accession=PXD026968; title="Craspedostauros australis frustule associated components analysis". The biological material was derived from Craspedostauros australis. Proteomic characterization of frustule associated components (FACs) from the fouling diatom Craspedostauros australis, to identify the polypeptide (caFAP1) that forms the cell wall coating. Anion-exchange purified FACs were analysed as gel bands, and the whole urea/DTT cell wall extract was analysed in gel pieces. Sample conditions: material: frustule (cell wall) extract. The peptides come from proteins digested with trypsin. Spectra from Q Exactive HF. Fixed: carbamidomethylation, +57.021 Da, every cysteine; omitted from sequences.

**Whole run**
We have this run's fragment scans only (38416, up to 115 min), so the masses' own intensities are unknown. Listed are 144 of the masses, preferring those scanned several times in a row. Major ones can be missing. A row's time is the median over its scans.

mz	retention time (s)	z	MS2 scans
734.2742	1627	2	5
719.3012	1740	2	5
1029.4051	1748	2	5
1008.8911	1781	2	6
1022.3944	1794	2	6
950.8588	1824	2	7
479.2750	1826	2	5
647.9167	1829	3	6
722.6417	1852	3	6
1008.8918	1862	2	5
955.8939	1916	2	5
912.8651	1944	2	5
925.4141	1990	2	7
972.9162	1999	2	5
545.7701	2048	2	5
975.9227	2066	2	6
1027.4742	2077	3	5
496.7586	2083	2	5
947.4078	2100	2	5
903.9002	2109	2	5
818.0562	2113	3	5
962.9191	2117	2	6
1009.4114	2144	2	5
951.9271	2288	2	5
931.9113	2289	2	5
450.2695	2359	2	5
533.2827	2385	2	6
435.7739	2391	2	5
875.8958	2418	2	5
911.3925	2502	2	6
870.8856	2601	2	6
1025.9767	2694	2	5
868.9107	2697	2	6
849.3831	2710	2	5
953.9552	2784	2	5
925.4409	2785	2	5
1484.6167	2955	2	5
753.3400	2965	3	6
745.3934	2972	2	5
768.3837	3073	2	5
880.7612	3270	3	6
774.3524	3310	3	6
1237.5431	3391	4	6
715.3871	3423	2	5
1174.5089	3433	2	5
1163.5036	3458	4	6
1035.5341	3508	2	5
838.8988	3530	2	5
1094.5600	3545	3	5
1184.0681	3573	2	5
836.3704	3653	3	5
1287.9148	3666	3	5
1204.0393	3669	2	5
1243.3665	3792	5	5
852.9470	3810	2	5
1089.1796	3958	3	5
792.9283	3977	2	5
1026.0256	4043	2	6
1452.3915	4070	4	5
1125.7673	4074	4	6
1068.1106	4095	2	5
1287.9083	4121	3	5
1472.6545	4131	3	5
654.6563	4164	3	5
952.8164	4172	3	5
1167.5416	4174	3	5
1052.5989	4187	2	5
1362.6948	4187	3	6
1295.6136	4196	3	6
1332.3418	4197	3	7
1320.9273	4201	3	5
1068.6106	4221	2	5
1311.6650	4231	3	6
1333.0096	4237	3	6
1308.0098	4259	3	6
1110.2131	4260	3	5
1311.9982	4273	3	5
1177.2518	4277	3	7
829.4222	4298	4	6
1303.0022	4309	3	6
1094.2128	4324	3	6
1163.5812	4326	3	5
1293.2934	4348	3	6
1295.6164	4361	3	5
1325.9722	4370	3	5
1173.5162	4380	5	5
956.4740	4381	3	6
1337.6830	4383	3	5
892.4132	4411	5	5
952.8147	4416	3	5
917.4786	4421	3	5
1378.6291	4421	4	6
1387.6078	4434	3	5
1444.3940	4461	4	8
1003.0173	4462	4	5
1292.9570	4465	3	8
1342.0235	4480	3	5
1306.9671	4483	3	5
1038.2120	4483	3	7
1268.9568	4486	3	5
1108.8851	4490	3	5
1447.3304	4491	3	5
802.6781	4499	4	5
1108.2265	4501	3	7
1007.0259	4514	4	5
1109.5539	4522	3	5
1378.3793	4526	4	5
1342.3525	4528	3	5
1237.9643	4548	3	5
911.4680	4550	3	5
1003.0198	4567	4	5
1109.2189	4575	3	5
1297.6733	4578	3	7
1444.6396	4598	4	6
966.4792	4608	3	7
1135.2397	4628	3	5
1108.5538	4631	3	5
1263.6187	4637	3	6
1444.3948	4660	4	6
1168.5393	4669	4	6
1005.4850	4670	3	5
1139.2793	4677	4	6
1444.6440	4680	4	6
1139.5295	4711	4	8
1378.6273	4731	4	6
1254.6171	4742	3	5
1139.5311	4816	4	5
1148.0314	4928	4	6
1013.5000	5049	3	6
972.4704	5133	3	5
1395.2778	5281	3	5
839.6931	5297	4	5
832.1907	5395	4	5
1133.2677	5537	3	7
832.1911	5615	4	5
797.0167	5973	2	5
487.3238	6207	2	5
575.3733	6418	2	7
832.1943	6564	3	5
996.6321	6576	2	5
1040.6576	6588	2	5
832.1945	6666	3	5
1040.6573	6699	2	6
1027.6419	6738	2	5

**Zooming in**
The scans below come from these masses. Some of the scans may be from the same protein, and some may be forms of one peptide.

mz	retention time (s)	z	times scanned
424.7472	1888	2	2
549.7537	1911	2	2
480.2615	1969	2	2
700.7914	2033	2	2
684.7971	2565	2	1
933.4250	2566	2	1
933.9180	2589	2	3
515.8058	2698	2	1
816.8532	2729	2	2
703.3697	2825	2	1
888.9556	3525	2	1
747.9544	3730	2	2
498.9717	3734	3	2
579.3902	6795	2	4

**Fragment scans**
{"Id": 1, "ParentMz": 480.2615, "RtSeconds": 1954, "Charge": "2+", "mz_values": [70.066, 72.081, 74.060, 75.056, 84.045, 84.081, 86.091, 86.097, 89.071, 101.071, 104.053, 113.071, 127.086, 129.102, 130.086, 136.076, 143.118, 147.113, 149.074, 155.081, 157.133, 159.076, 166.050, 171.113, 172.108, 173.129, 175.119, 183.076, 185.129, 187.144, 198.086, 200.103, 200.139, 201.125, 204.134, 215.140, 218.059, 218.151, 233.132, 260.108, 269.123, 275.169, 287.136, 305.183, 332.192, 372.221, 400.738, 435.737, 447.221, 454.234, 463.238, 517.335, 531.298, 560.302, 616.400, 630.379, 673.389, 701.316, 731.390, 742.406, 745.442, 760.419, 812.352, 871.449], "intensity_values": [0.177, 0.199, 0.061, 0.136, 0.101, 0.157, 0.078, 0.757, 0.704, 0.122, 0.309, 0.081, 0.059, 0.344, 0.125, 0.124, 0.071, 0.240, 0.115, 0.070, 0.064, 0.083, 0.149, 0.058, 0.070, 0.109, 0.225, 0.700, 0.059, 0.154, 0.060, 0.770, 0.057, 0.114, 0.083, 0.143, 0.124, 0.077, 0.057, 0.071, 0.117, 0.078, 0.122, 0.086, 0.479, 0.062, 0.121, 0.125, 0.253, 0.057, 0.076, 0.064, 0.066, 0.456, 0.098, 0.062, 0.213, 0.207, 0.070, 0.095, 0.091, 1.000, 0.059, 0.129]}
Sequence: AQSILDGGAK (99%)
From: Glyceraldehyde 3-phosphate dehydrogenase NAD(P) binding domain-containing protein (CAUS1442_LOCUS11046, A0A7R9WYB6)
Peaks accounted for:
mz,ion
84.045,imm. Q-NH3
84.081,imm. K-NH3
86.097,imm. L/I
101.071,imm. Q
129.102,y1-H2O
130.086,y1-NH3
147.113,y1
172.108,a2
183.076,b2-NH3
200.103,b2
200.139,y2-H2O
201.125,y2-NH3
218.151,y2
269.123,b3-H2O
275.169,y3
287.136,b3
332.192,y4
435.737,y9-H2O^2
447.221,y5
560.302,y6
673.389,y7
742.406,y8-H2O
760.419,y8
871.449,y9-NH3

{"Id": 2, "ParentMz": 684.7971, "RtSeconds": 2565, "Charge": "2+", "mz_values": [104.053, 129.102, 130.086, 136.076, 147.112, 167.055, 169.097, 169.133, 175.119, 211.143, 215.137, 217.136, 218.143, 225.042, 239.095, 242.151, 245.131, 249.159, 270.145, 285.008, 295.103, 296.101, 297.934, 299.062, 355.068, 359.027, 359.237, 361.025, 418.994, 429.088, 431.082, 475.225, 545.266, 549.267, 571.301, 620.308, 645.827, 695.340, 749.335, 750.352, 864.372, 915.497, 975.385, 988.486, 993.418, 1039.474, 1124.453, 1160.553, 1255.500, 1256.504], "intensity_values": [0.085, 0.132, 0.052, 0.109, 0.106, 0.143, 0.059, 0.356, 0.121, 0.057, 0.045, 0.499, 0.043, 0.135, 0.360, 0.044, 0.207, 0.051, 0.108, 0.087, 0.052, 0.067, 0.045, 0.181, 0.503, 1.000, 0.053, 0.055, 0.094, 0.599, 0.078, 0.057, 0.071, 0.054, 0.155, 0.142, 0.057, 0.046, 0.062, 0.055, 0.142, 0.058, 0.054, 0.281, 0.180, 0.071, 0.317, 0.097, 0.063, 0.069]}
Sequence: IMMEDEACELK (99%)
From: Glyceraldehyde 3-phosphate dehydrogenase NAD(P) binding domain-containing protein (CAUS1442_LOCUS11046, A0A7R9WYB6)
Peaks accounted for:
mz,ion
104.053,imm. M
129.102,y1-H2O
130.086,y1-NH3
147.112,y1
217.136,a2
245.131,b2
549.267,y4
620.308,y5
864.372,y7
993.418,y8
1124.453,y9
1255.500,y10
1256.504,y10 isotope

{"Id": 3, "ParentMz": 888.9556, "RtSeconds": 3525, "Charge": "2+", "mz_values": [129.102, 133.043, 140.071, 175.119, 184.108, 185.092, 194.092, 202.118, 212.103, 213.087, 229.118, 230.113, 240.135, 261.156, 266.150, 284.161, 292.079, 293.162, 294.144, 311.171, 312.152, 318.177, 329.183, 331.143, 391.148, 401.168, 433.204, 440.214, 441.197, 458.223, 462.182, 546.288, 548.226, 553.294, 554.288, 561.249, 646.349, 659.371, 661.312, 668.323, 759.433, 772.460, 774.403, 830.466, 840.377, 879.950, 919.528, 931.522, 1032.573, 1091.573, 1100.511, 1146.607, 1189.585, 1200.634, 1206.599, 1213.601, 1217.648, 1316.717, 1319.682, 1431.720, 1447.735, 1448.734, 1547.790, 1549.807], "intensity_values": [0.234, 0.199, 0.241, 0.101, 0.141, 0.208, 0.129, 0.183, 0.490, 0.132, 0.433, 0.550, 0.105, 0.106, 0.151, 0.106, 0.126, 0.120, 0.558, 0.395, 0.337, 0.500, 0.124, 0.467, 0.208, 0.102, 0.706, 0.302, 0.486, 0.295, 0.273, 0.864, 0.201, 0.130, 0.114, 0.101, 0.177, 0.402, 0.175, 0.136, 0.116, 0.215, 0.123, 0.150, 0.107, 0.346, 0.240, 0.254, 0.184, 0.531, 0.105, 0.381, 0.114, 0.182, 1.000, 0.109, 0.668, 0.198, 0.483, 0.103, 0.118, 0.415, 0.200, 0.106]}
Sequence: QTVEIDGDFLILDGNK (99%)
From: Glyceraldehyde 3-phosphate dehydrogenase NAD(P) binding domain-containing protein (CAUS1442_LOCUS11046, A0A7R9WYB6)
Peaks accounted for:
mz,ion
129.102,y1-H2O
202.118,a2
212.103,b2-H2O
213.087,b2-NH3
229.118,int. VE
230.113,b2
261.156,y2
311.171,b3-H2O
312.152,b3-NH3
318.177,y3
329.183,b3
401.168,int. IDGD
433.204,y4
440.214,b4-H2O
441.197,b4-NH3
458.223,b4
546.288,y5
553.294,b5-H2O
554.288,b5-NH3
659.371,y6
668.323,b6-H2O
772.460,y7
774.403,y14^2
840.377,b8-H2O
879.950,p-H2O^2
919.528,y8
1091.573,y10
1100.511,b10-H2O
1189.585,y11-NH3
1206.599,y11
1213.601,b11-H2O
1319.682,y12
1448.734,y13
1547.790,y14

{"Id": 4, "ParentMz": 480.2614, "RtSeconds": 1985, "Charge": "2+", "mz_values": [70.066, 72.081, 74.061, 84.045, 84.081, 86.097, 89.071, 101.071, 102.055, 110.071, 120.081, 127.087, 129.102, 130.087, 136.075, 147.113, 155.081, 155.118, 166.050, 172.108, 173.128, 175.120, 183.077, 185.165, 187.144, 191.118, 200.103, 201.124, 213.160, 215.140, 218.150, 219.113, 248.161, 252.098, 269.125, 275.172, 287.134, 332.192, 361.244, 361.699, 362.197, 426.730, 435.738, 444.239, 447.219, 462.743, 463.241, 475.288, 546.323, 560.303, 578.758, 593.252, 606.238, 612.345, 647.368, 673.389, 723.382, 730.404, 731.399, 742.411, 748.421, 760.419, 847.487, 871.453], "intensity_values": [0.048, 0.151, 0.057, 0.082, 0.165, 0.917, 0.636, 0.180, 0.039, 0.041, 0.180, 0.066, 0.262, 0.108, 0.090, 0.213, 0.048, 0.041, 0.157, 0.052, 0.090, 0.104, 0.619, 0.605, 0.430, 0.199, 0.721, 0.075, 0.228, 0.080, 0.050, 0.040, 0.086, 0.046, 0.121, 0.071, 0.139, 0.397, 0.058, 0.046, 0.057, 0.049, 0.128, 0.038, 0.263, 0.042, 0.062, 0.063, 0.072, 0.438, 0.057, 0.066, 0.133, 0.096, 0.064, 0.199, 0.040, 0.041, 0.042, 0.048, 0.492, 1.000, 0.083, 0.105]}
The same precursor as scan 1. Shared peaks include scan 1's y1, y2, y3, y4, y5, y6, y7 and y8.
Sequence: AQSILDGGAK (99%)
From: Glyceraldehyde 3-phosphate dehydrogenase NAD(P) binding domain-containing protein (CAUS1442_LOCUS11046, A0A7R9WYB6)
Peaks accounted for:
mz,ion
84.045,imm. Q-NH3
84.081,imm. K-NH3
86.097,imm. L/I
101.071,imm. Q
129.102,y1-H2O
130.087,y1-NH3
147.113,y1
172.108,a2
183.077,b2-NH3
200.103,b2
201.124,y2-NH3
218.150,y2
269.125,b3-H2O
275.172,y3
287.134,b3
332.192,y4
435.738,y9-H2O^2
447.219,y5
560.303,y6
673.389,y7
742.411,y8-H2O
760.419,y8
871.453,y9-NH3

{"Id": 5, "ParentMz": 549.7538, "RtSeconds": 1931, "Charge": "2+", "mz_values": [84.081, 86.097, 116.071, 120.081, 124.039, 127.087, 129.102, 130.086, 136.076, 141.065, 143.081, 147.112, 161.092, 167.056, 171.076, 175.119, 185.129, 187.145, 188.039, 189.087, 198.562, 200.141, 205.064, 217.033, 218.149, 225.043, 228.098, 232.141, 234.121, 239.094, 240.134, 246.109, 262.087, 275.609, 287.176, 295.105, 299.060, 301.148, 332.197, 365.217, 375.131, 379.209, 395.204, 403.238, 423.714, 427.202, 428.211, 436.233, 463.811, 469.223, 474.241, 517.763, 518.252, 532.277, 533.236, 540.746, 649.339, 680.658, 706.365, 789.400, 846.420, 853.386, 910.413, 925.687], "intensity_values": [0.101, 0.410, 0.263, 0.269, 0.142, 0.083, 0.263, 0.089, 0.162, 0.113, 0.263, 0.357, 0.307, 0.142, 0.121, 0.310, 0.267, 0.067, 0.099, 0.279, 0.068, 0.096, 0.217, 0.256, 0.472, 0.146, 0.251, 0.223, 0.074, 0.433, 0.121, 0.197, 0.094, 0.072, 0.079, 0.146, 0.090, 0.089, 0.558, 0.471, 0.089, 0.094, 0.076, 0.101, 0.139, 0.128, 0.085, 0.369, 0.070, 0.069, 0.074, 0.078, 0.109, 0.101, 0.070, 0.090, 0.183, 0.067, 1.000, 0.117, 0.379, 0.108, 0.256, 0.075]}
Sequence: STGM[Oxidation]GVNGFGR (99%)
From: Glyceraldehyde 3-phosphate dehydrogenase NAD(P) binding domain-containing protein (CAUS1442_LOCUS11046, A0A7R9WYB6)
Peaks accounted for:
mz,ion
120.081,imm. F
161.092,a2
171.076,b2-H2O
175.119,y1
189.087,b2
228.098,b3-H2O
232.141,y2
246.109,b3
262.087,int. GM[Oxidation]G
375.131,b4-H2O
379.209,y3
395.204,y8-CH4SO^2
427.202,y8^2
436.233,y4
540.746,p-H2O^2
649.339,y6
706.365,y7
789.400,y8-CH4SO
846.420,y9-CH4SO
853.386,y8
910.413,y9

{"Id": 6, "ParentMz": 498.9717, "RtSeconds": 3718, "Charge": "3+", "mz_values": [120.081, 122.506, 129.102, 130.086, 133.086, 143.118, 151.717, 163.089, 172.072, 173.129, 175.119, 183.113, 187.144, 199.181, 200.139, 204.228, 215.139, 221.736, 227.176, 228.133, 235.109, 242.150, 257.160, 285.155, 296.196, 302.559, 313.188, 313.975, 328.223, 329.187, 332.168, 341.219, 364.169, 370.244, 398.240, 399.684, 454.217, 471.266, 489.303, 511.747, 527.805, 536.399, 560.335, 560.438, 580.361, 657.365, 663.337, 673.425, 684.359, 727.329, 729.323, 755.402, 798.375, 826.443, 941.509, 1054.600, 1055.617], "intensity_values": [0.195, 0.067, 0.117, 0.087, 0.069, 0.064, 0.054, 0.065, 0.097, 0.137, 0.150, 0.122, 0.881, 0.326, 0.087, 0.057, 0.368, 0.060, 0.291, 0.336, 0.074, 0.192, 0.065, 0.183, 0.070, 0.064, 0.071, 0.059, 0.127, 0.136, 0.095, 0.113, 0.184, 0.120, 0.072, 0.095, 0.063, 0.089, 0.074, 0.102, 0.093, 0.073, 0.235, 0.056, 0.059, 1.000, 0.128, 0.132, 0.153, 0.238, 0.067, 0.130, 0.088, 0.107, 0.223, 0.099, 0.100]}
Sequence: TIILLGNIPGEAKR (90%)
From: Uncharacterized protein (CAUS1442_LOCUS9136, A0A7R9WXC2)
Peaks accounted for:
mz,ion
175.119,y1
187.144,a2
215.139,b2
285.155,int. LGN
328.223,b3
329.187,y6^2
398.240,int. LLGN
471.266,y9^2
527.805,y10^2
657.365,y6
941.509,y9
1054.600,y10

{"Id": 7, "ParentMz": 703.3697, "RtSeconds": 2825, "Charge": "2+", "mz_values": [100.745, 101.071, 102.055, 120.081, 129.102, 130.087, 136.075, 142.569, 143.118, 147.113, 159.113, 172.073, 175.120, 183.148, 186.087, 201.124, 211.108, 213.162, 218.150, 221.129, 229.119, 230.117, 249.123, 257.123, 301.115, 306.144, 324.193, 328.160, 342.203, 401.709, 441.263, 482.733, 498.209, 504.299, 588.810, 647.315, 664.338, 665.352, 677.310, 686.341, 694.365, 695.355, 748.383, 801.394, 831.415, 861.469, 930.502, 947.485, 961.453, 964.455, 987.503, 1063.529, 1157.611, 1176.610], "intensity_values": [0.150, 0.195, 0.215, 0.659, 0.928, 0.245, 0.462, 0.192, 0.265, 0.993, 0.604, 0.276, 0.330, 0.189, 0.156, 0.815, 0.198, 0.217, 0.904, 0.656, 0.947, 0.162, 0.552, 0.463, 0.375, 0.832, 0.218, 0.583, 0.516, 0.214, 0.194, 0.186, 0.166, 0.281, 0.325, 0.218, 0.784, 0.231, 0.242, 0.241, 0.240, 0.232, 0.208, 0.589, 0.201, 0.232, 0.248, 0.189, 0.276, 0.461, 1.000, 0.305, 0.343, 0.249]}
Sequence: EVLVYHGQFNAK via the M+1 peak (99%)
From: Uncharacterized protein (CAUS1442_LOCUS9136, A0A7R9WXC2)
Peaks accounted for:
mz,ion
101.071,imm. Q
102.055,a1
120.081,imm. F
129.102,y1-H2O
130.087,y1-NH3
136.075,imm. Y
147.113,y1
186.087,int. GQ
201.124,a2
211.108,b2-H2O
218.150,y2
229.119,b2
324.193,b3-H2O
342.203,b3
441.263,b4
482.733,y8^2
588.810,y10^2
647.315,y6-NH3
664.338,y6
694.365,p-NH3^2
801.394,y7
964.455,y8
1063.529,y9
1176.610,y10

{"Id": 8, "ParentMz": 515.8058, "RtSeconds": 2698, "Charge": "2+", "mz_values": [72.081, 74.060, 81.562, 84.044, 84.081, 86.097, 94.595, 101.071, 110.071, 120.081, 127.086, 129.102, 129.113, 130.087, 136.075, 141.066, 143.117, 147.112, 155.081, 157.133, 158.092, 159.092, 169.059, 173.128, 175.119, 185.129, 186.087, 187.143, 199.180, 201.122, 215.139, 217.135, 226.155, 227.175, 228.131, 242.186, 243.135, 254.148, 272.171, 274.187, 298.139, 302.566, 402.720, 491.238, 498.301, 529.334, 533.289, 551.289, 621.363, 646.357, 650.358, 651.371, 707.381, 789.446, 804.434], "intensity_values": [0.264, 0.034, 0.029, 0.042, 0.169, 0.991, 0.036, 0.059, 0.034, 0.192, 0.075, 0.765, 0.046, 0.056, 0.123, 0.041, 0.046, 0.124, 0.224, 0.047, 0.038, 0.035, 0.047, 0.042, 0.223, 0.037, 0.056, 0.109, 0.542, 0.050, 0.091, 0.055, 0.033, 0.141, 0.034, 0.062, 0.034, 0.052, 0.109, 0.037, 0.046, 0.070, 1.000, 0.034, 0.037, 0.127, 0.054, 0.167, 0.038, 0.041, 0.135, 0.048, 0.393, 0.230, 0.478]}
Sequence: LLPGVNYVR (90%)
From: Large ribosomal subunit protein uL6 alpha-beta domain-containing protein (CAUS1442_LOCUS11982, A0A7R9X0C8)
Peaks accounted for:
mz,ion
72.081,imm. V
86.097,imm. L/I
127.086,int. PG-CO
129.113,imm. R
136.075,imm. Y
155.081,int. PG
158.092,y1-NH3
175.119,y1
199.180,a2
227.175,b2
254.148,int. PGV
274.187,y2
402.720,y7^2
551.289,y4
650.358,y5
707.381,y6
804.434,y7

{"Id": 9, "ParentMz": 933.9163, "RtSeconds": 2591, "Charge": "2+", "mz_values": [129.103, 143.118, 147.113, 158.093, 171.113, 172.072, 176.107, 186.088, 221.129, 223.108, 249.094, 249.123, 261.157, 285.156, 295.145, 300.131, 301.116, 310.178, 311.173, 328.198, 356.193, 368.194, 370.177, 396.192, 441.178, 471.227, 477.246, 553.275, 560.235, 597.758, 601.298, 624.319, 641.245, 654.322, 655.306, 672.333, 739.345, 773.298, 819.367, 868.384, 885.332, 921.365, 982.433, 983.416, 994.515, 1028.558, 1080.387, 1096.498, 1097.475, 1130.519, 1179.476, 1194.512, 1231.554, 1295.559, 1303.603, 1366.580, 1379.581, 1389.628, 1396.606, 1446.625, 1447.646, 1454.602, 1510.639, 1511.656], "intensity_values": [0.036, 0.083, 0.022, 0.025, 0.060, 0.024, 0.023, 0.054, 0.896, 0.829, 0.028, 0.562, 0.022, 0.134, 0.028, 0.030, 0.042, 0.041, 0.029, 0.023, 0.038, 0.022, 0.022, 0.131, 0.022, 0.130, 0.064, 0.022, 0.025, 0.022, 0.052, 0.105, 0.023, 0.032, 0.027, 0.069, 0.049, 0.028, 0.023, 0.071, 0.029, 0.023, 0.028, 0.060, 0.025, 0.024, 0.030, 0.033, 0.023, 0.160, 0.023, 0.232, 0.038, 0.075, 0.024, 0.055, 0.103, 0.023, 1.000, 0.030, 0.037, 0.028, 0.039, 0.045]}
Sequence: GINAGSATPDYM[Oxidation]AYQYK via the M+1 peak (90%)
From: Glyceraldehyde 3-phosphate dehydrogenase NAD(P) binding domain-containing protein (CAUS1442_LOCUS11046, A0A7R9WYB6)
Peaks accounted for:
mz,ion
129.103,y1-H2O
143.118,a2
147.113,y1
171.113,b2
285.156,b3
310.178,y2
328.198,a4
356.193,b4
396.192,b5-NH3
553.275,b7-H2O
597.758,y9^2
601.298,y4
654.322,b8-H2O
655.306,b8-NH3
672.333,b8
819.367,y6
982.433,y7
1097.475,y8
1130.519,y9-CH4SO
1194.512,b12
1295.559,y10
1366.580,y11
1389.628,y12-CH4SO
1510.639,y13

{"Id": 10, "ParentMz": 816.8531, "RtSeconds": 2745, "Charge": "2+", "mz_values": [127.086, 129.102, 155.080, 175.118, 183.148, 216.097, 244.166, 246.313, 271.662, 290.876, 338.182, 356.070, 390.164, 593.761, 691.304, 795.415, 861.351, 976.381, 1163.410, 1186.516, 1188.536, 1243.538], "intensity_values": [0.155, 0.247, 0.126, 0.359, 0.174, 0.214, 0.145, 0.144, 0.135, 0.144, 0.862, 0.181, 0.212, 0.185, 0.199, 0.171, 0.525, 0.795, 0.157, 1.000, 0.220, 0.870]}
Sequence: SSNTGPIDTCFDYR (90%)
From: Uncharacterized protein (CAUS1442_LOCUS9136, A0A7R9WXC2)
Peaks accounted for:
mz,ion
127.086,int. GP-CO
155.080,int. GP
175.118,y1
216.097,int. NT
338.182,y2
390.164,b4
593.761,y9^2
861.351,y6
976.381,y7
1186.516,y9
1243.538,y10

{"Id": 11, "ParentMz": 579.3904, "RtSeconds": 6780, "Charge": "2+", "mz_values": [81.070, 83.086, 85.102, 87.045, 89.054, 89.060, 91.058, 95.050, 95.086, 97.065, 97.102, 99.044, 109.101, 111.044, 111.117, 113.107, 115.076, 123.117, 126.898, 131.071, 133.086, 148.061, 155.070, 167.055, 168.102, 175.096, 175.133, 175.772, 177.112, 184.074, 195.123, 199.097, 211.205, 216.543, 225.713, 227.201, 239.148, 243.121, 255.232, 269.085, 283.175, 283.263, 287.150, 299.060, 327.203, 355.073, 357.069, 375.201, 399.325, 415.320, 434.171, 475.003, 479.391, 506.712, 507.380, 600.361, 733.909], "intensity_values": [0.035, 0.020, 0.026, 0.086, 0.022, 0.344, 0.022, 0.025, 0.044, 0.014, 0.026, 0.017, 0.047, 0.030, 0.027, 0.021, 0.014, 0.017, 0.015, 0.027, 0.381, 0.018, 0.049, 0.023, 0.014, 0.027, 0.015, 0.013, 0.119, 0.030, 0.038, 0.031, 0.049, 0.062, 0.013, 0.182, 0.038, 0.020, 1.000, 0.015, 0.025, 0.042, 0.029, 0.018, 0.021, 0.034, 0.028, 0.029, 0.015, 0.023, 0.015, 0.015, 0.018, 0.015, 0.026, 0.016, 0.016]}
Sequence: unassigned

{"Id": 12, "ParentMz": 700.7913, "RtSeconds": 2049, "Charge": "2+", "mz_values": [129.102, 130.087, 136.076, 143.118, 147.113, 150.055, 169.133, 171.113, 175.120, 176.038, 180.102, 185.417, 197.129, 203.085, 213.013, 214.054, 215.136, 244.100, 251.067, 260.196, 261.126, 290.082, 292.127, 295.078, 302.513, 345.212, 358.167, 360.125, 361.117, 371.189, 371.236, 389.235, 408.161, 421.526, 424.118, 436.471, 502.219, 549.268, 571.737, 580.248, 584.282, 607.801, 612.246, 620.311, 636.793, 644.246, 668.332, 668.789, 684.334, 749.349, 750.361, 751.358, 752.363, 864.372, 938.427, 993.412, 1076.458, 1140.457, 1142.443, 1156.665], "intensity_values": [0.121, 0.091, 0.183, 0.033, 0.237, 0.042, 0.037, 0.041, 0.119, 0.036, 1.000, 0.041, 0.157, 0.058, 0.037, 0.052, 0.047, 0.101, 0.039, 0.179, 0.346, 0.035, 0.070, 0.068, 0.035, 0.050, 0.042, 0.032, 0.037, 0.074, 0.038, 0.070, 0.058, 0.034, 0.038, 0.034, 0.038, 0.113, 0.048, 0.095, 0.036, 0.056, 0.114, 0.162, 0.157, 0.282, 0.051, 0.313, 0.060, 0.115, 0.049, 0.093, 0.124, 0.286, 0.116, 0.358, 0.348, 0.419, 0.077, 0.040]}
Relative to scan 2, this peptide measures about 31.99 Da heavier. Recurring here: scan 2's y1, y4, y5, y7 and y8.
Sequence: IM[Oxidation]M[Oxidation]EDEACELK (99%)
From: Glyceraldehyde 3-phosphate dehydrogenase NAD(P) binding domain-containing protein (CAUS1442_LOCUS11046, A0A7R9WYB6)
Peaks accounted for:
mz,ion
129.102,y1-H2O
130.087,y1-NH3
147.113,y1
197.129,b2-CH4SO
260.196,y2
261.126,b2
361.117,int. EAC
389.235,y3
408.161,b3
424.118,int. M[Oxidation]M[Oxidation]E
549.268,y4
612.246,y10-CH4SO^2
620.311,y5
644.246,y10^2
668.789,p-CH4SO^2
749.349,y6
864.372,y7
993.412,y8
1076.458,y9-CH4SO
1140.457,y9

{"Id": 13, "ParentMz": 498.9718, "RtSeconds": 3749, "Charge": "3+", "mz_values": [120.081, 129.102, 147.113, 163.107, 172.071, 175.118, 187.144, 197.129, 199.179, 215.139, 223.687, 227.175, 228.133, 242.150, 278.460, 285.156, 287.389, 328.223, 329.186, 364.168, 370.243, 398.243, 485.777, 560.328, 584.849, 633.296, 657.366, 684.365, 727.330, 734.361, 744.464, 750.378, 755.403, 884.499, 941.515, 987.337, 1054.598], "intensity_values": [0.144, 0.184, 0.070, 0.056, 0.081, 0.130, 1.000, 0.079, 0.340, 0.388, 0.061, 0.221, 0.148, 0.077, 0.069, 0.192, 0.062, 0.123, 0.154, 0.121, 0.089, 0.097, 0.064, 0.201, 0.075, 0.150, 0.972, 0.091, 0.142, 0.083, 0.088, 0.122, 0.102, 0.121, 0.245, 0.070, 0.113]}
Same precursor as scan 6. Recurring here: scan 6's b2, b3, y1, y6, y6^2, y9 and y10.
Sequence: TIILLGNIPGEAKR (99%)
From: Uncharacterized protein (CAUS1442_LOCUS9136, A0A7R9WXC2)
Peaks accounted for:
mz,ion
172.071,int. GN
175.118,y1
187.144,a2
197.129,b2-H2O
199.179,int. II-CO
215.139,b2
227.175,int. II
228.133,int. NI
285.156,int. LGN
328.223,b3
329.186,y6^2
657.366,y6
884.499,y8
941.515,y9
1054.598,y10

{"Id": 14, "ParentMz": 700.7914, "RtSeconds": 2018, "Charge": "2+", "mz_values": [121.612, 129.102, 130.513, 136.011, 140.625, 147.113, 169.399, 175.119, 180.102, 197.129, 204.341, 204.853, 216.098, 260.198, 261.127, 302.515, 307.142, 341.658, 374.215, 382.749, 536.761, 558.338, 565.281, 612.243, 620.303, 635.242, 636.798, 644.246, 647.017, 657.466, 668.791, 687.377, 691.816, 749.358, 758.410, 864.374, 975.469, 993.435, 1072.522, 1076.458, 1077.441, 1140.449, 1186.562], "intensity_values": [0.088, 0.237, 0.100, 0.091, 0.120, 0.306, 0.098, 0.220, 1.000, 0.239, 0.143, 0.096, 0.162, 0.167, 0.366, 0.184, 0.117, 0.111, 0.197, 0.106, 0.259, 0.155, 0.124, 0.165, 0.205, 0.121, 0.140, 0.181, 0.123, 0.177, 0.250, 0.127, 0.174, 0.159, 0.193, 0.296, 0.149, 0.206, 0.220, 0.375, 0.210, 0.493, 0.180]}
The same precursor as scan 12. Recurring here: scan 12's b2, y1, y2, y5, y6, y7, y9 and y10^2.
Sequence: IM[Oxidation]M[Oxidation]EDEACELK (99%)
From: Glyceraldehyde 3-phosphate dehydrogenase NAD(P) binding domain-containing protein (CAUS1442_LOCUS11046, A0A7R9WYB6)
Peaks accounted for:
mz,ion
129.102,y1-H2O
147.113,y1
197.129,b2-CH4SO
260.198,y2
261.127,b2
620.303,y5
635.242,y10-H2O^2
644.246,y10^2
668.791,p-CH4SO^2
749.358,y6
864.374,y7
993.435,y8
1076.458,y9-CH4SO
1140.449,y9

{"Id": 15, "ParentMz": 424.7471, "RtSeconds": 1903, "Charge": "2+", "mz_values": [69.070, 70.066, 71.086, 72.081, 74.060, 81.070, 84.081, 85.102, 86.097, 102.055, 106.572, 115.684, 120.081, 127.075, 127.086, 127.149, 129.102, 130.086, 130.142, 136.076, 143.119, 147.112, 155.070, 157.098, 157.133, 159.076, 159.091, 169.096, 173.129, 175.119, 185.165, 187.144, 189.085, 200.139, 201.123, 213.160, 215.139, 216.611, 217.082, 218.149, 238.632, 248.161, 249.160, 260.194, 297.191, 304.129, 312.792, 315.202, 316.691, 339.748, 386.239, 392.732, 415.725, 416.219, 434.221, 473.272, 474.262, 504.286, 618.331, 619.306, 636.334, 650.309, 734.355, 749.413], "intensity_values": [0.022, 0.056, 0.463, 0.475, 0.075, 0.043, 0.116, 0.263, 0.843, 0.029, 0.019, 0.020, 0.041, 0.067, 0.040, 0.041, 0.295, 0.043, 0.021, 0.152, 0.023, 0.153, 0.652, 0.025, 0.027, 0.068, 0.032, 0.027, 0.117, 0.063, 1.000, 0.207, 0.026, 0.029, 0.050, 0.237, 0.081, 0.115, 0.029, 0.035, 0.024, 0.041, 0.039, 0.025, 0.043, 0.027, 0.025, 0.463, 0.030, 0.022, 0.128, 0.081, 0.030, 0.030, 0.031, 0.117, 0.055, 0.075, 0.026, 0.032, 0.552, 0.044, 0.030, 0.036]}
Sequence: VIYSAPAK (99%)
From: Glyceraldehyde 3-phosphate dehydrogenase NAD(P) binding domain-containing protein (CAUS1442_LOCUS11046, A0A7R9WYB6)
Peaks accounted for:
mz,ion
70.066,imm. P
72.081,imm. V
84.081,imm. K-NH3
86.097,imm. L/I
129.102,y1-H2O
130.086,y1-NH3
136.076,imm. Y
147.112,y1
159.076,int. SA
169.096,int. AP
185.165,a2
200.139,y2-H2O
201.123,y2-NH3
213.160,b2
218.149,y2
297.191,y3-H2O
315.202,y3
386.239,y4
473.272,y5
619.306,y6-NH3
636.334,y6
749.413,y7

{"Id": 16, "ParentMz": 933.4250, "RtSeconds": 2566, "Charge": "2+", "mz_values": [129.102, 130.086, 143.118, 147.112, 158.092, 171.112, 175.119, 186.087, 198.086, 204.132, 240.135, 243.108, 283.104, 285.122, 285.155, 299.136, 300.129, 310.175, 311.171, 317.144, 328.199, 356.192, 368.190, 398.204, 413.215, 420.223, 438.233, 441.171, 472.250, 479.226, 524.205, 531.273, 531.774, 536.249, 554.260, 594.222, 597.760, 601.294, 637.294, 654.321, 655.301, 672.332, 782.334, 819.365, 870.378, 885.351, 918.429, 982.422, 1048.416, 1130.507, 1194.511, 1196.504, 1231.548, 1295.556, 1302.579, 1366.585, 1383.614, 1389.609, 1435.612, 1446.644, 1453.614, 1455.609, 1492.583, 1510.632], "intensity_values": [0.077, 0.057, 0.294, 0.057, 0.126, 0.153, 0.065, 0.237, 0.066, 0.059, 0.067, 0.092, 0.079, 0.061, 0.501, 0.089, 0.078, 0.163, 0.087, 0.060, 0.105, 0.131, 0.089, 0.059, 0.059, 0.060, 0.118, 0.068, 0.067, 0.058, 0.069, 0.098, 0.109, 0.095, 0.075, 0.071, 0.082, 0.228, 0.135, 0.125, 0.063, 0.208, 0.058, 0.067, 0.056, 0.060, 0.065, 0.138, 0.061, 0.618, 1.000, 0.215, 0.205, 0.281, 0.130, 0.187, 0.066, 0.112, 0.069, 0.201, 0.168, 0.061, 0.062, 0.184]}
Sequence: GINAGSATPDYM[Oxidation]AYQYK (99%)
From: Glyceraldehyde 3-phosphate dehydrogenase NAD(P) binding domain-containing protein (CAUS1442_LOCUS11046, A0A7R9WYB6)
Peaks accounted for:
mz,ion
129.102,y1-H2O
130.086,y1-NH3
143.118,a2
147.112,y1
158.092,int. NA-CO
171.112,b2
186.087,int. NA
243.108,int. NAG
285.155,b3
310.175,y2
317.144,int. GSAT
328.199,a4
356.192,b4
413.215,b5
420.223,y3-H2O
438.233,y3
554.260,b7-NH3
594.222,int. PDYM[Oxidation]A
597.760,y9^2
601.294,y4
654.321,b8-H2O
655.301,b8-NH3
672.332,b8
782.334,y14-H2O^2
819.365,y6
918.429,y7-CH4SO
982.422,y7
1130.507,y9-CH4SO
1194.511,b12
1295.556,y10
1366.585,y11
1435.612,y12-H2O
1446.644,y13-CH4SO
1453.614,y12
1510.632,y13

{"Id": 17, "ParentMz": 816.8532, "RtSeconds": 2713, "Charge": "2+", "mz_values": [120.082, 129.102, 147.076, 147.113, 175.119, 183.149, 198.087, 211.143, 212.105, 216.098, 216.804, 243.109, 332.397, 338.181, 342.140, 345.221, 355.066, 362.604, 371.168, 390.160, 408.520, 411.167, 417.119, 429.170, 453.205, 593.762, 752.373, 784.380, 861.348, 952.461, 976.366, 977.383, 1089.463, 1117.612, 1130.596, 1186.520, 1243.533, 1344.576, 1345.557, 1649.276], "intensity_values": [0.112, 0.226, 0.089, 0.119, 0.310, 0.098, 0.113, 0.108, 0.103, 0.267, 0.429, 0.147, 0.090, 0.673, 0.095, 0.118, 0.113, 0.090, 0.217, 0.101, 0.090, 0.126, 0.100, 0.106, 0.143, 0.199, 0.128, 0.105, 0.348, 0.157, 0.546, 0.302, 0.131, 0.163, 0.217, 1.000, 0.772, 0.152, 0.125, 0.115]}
The same precursor as scan 10. Recurring here: scan 10's b4, y1, y2, y6, y7, y9, y9^2 and y10.
Sequence: SSNTGPIDTCFDYR (99%)
From: Uncharacterized protein (CAUS1442_LOCUS9136, A0A7R9WXC2)
Peaks accounted for:
mz,ion
120.082,imm. F
147.076,a2
175.119,y1
183.149,int. PI-CO
198.087,int. NT-H2O
211.143,int. PI
216.098,int. NT
338.181,y2
390.160,b4
429.170,b5-H2O
453.205,y3
593.762,y9^2
861.348,y6
976.366,y7
1089.463,y8
1186.520,y9
1243.533,y10
1344.576,y11

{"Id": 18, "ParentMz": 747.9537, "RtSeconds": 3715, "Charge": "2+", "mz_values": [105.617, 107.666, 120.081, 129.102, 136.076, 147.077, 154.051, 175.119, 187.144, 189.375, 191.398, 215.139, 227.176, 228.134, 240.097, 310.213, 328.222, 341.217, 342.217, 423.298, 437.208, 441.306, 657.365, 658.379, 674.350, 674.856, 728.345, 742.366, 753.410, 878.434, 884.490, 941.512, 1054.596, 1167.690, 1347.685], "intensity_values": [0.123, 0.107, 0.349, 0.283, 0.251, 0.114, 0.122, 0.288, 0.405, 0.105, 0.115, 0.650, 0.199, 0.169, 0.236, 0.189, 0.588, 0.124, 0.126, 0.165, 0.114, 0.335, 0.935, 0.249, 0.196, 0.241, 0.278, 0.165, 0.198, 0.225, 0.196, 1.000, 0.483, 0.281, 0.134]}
The same neutral mass as scan 6, at another charge and at about the same time. Shared peaks include that scan's b2, b3, y1, y6, y9 and y10.
Sequence: TIILLGNIPGEAKR (99%)
From: Uncharacterized protein (CAUS1442_LOCUS9136, A0A7R9WXC2)
Peaks accounted for:
mz,ion
175.119,y1
187.144,a2
215.139,b2
227.176,int. II
228.134,int. NI
310.213,b3-H2O
328.222,b3
423.298,b4-H2O
441.306,b4
657.365,y6
884.490,y8
941.512,y9
1054.596,y10
1167.690,y11

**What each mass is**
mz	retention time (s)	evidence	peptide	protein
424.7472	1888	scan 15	VIYSAPAK	Glyceraldehyde 3-phosphate dehydrogenase NAD(P) binding domain-containing protein (A0A7R9WYB6)
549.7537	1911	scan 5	STGM[Oxidation]GVNGFGR	Glyceraldehyde 3-phosphate dehydrogenase NAD(P) binding domain-containing protein (A0A7R9WYB6)
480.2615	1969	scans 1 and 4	AQSILDGGAK	Glyceraldehyde 3-phosphate dehydrogenase NAD(P) binding domain-containing protein (A0A7R9WYB6)
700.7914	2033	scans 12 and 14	IM[Oxidation]M[Oxidation]EDEACELK	Glyceraldehyde 3-phosphate dehydrogenase NAD(P) binding domain-containing protein (A0A7R9WYB6)
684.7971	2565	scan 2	IMMEDEACELK	Glyceraldehyde 3-phosphate dehydrogenase NAD(P) binding domain-containing protein (A0A7R9WYB6)
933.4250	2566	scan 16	GINAGSATPDYM[Oxidation]AYQYK	Glyceraldehyde 3-phosphate dehydrogenase NAD(P) binding domain-containing protein (A0A7R9WYB6)
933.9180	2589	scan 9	GINAGSATPDYM[Oxidation]AYQYK via the M+1 peak	Glyceraldehyde 3-phosphate dehydrogenase NAD(P) binding domain-containing protein (A0A7R9WYB6)
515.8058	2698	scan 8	LLPGVNYVR	Large ribosomal subunit protein uL6 alpha-beta domain-containing protein (A0A7R9X0C8)
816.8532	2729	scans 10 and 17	SSNTGPIDTCFDYR	Uncharacterized protein (A0A7R9WXC2)
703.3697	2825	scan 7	EVLVYHGQFNAK via the M+1 peak	Uncharacterized protein (A0A7R9WXC2)
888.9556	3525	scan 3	QTVEIDGDFLILDGNK	Glyceraldehyde 3-phosphate dehydrogenase NAD(P) binding domain-containing protein (A0A7R9WYB6)
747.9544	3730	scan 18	TIILLGNIPGEAKR	Uncharacterized protein (A0A7R9WXC2)
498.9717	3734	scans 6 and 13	TIILLGNIPGEAKR	Uncharacterized protein (A0A7R9WXC2)
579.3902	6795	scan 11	unknown	-

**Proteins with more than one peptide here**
- Scans 1, 2, 3, 4, 5, 9, 12, 14, 15 and 16: 6 peptides of Glyceraldehyde 3-phosphate dehydrogenase NAD(P) binding domain-containing protein (CAUS1442_LOCUS11046, A0A7R9WYB6). These scans cover residues 44-54, 62-89, 99-114, 149-158 and 160-167 of its 242 residues.
- Scans 6, 7, 10, 13, 17 and 18: 3 peptides of Uncharacterized protein (CAUS1442_LOCUS9136, A0A7R9WXC2). These scans cover residues 325-338, 385-396 and 399-412 of its 506 residues.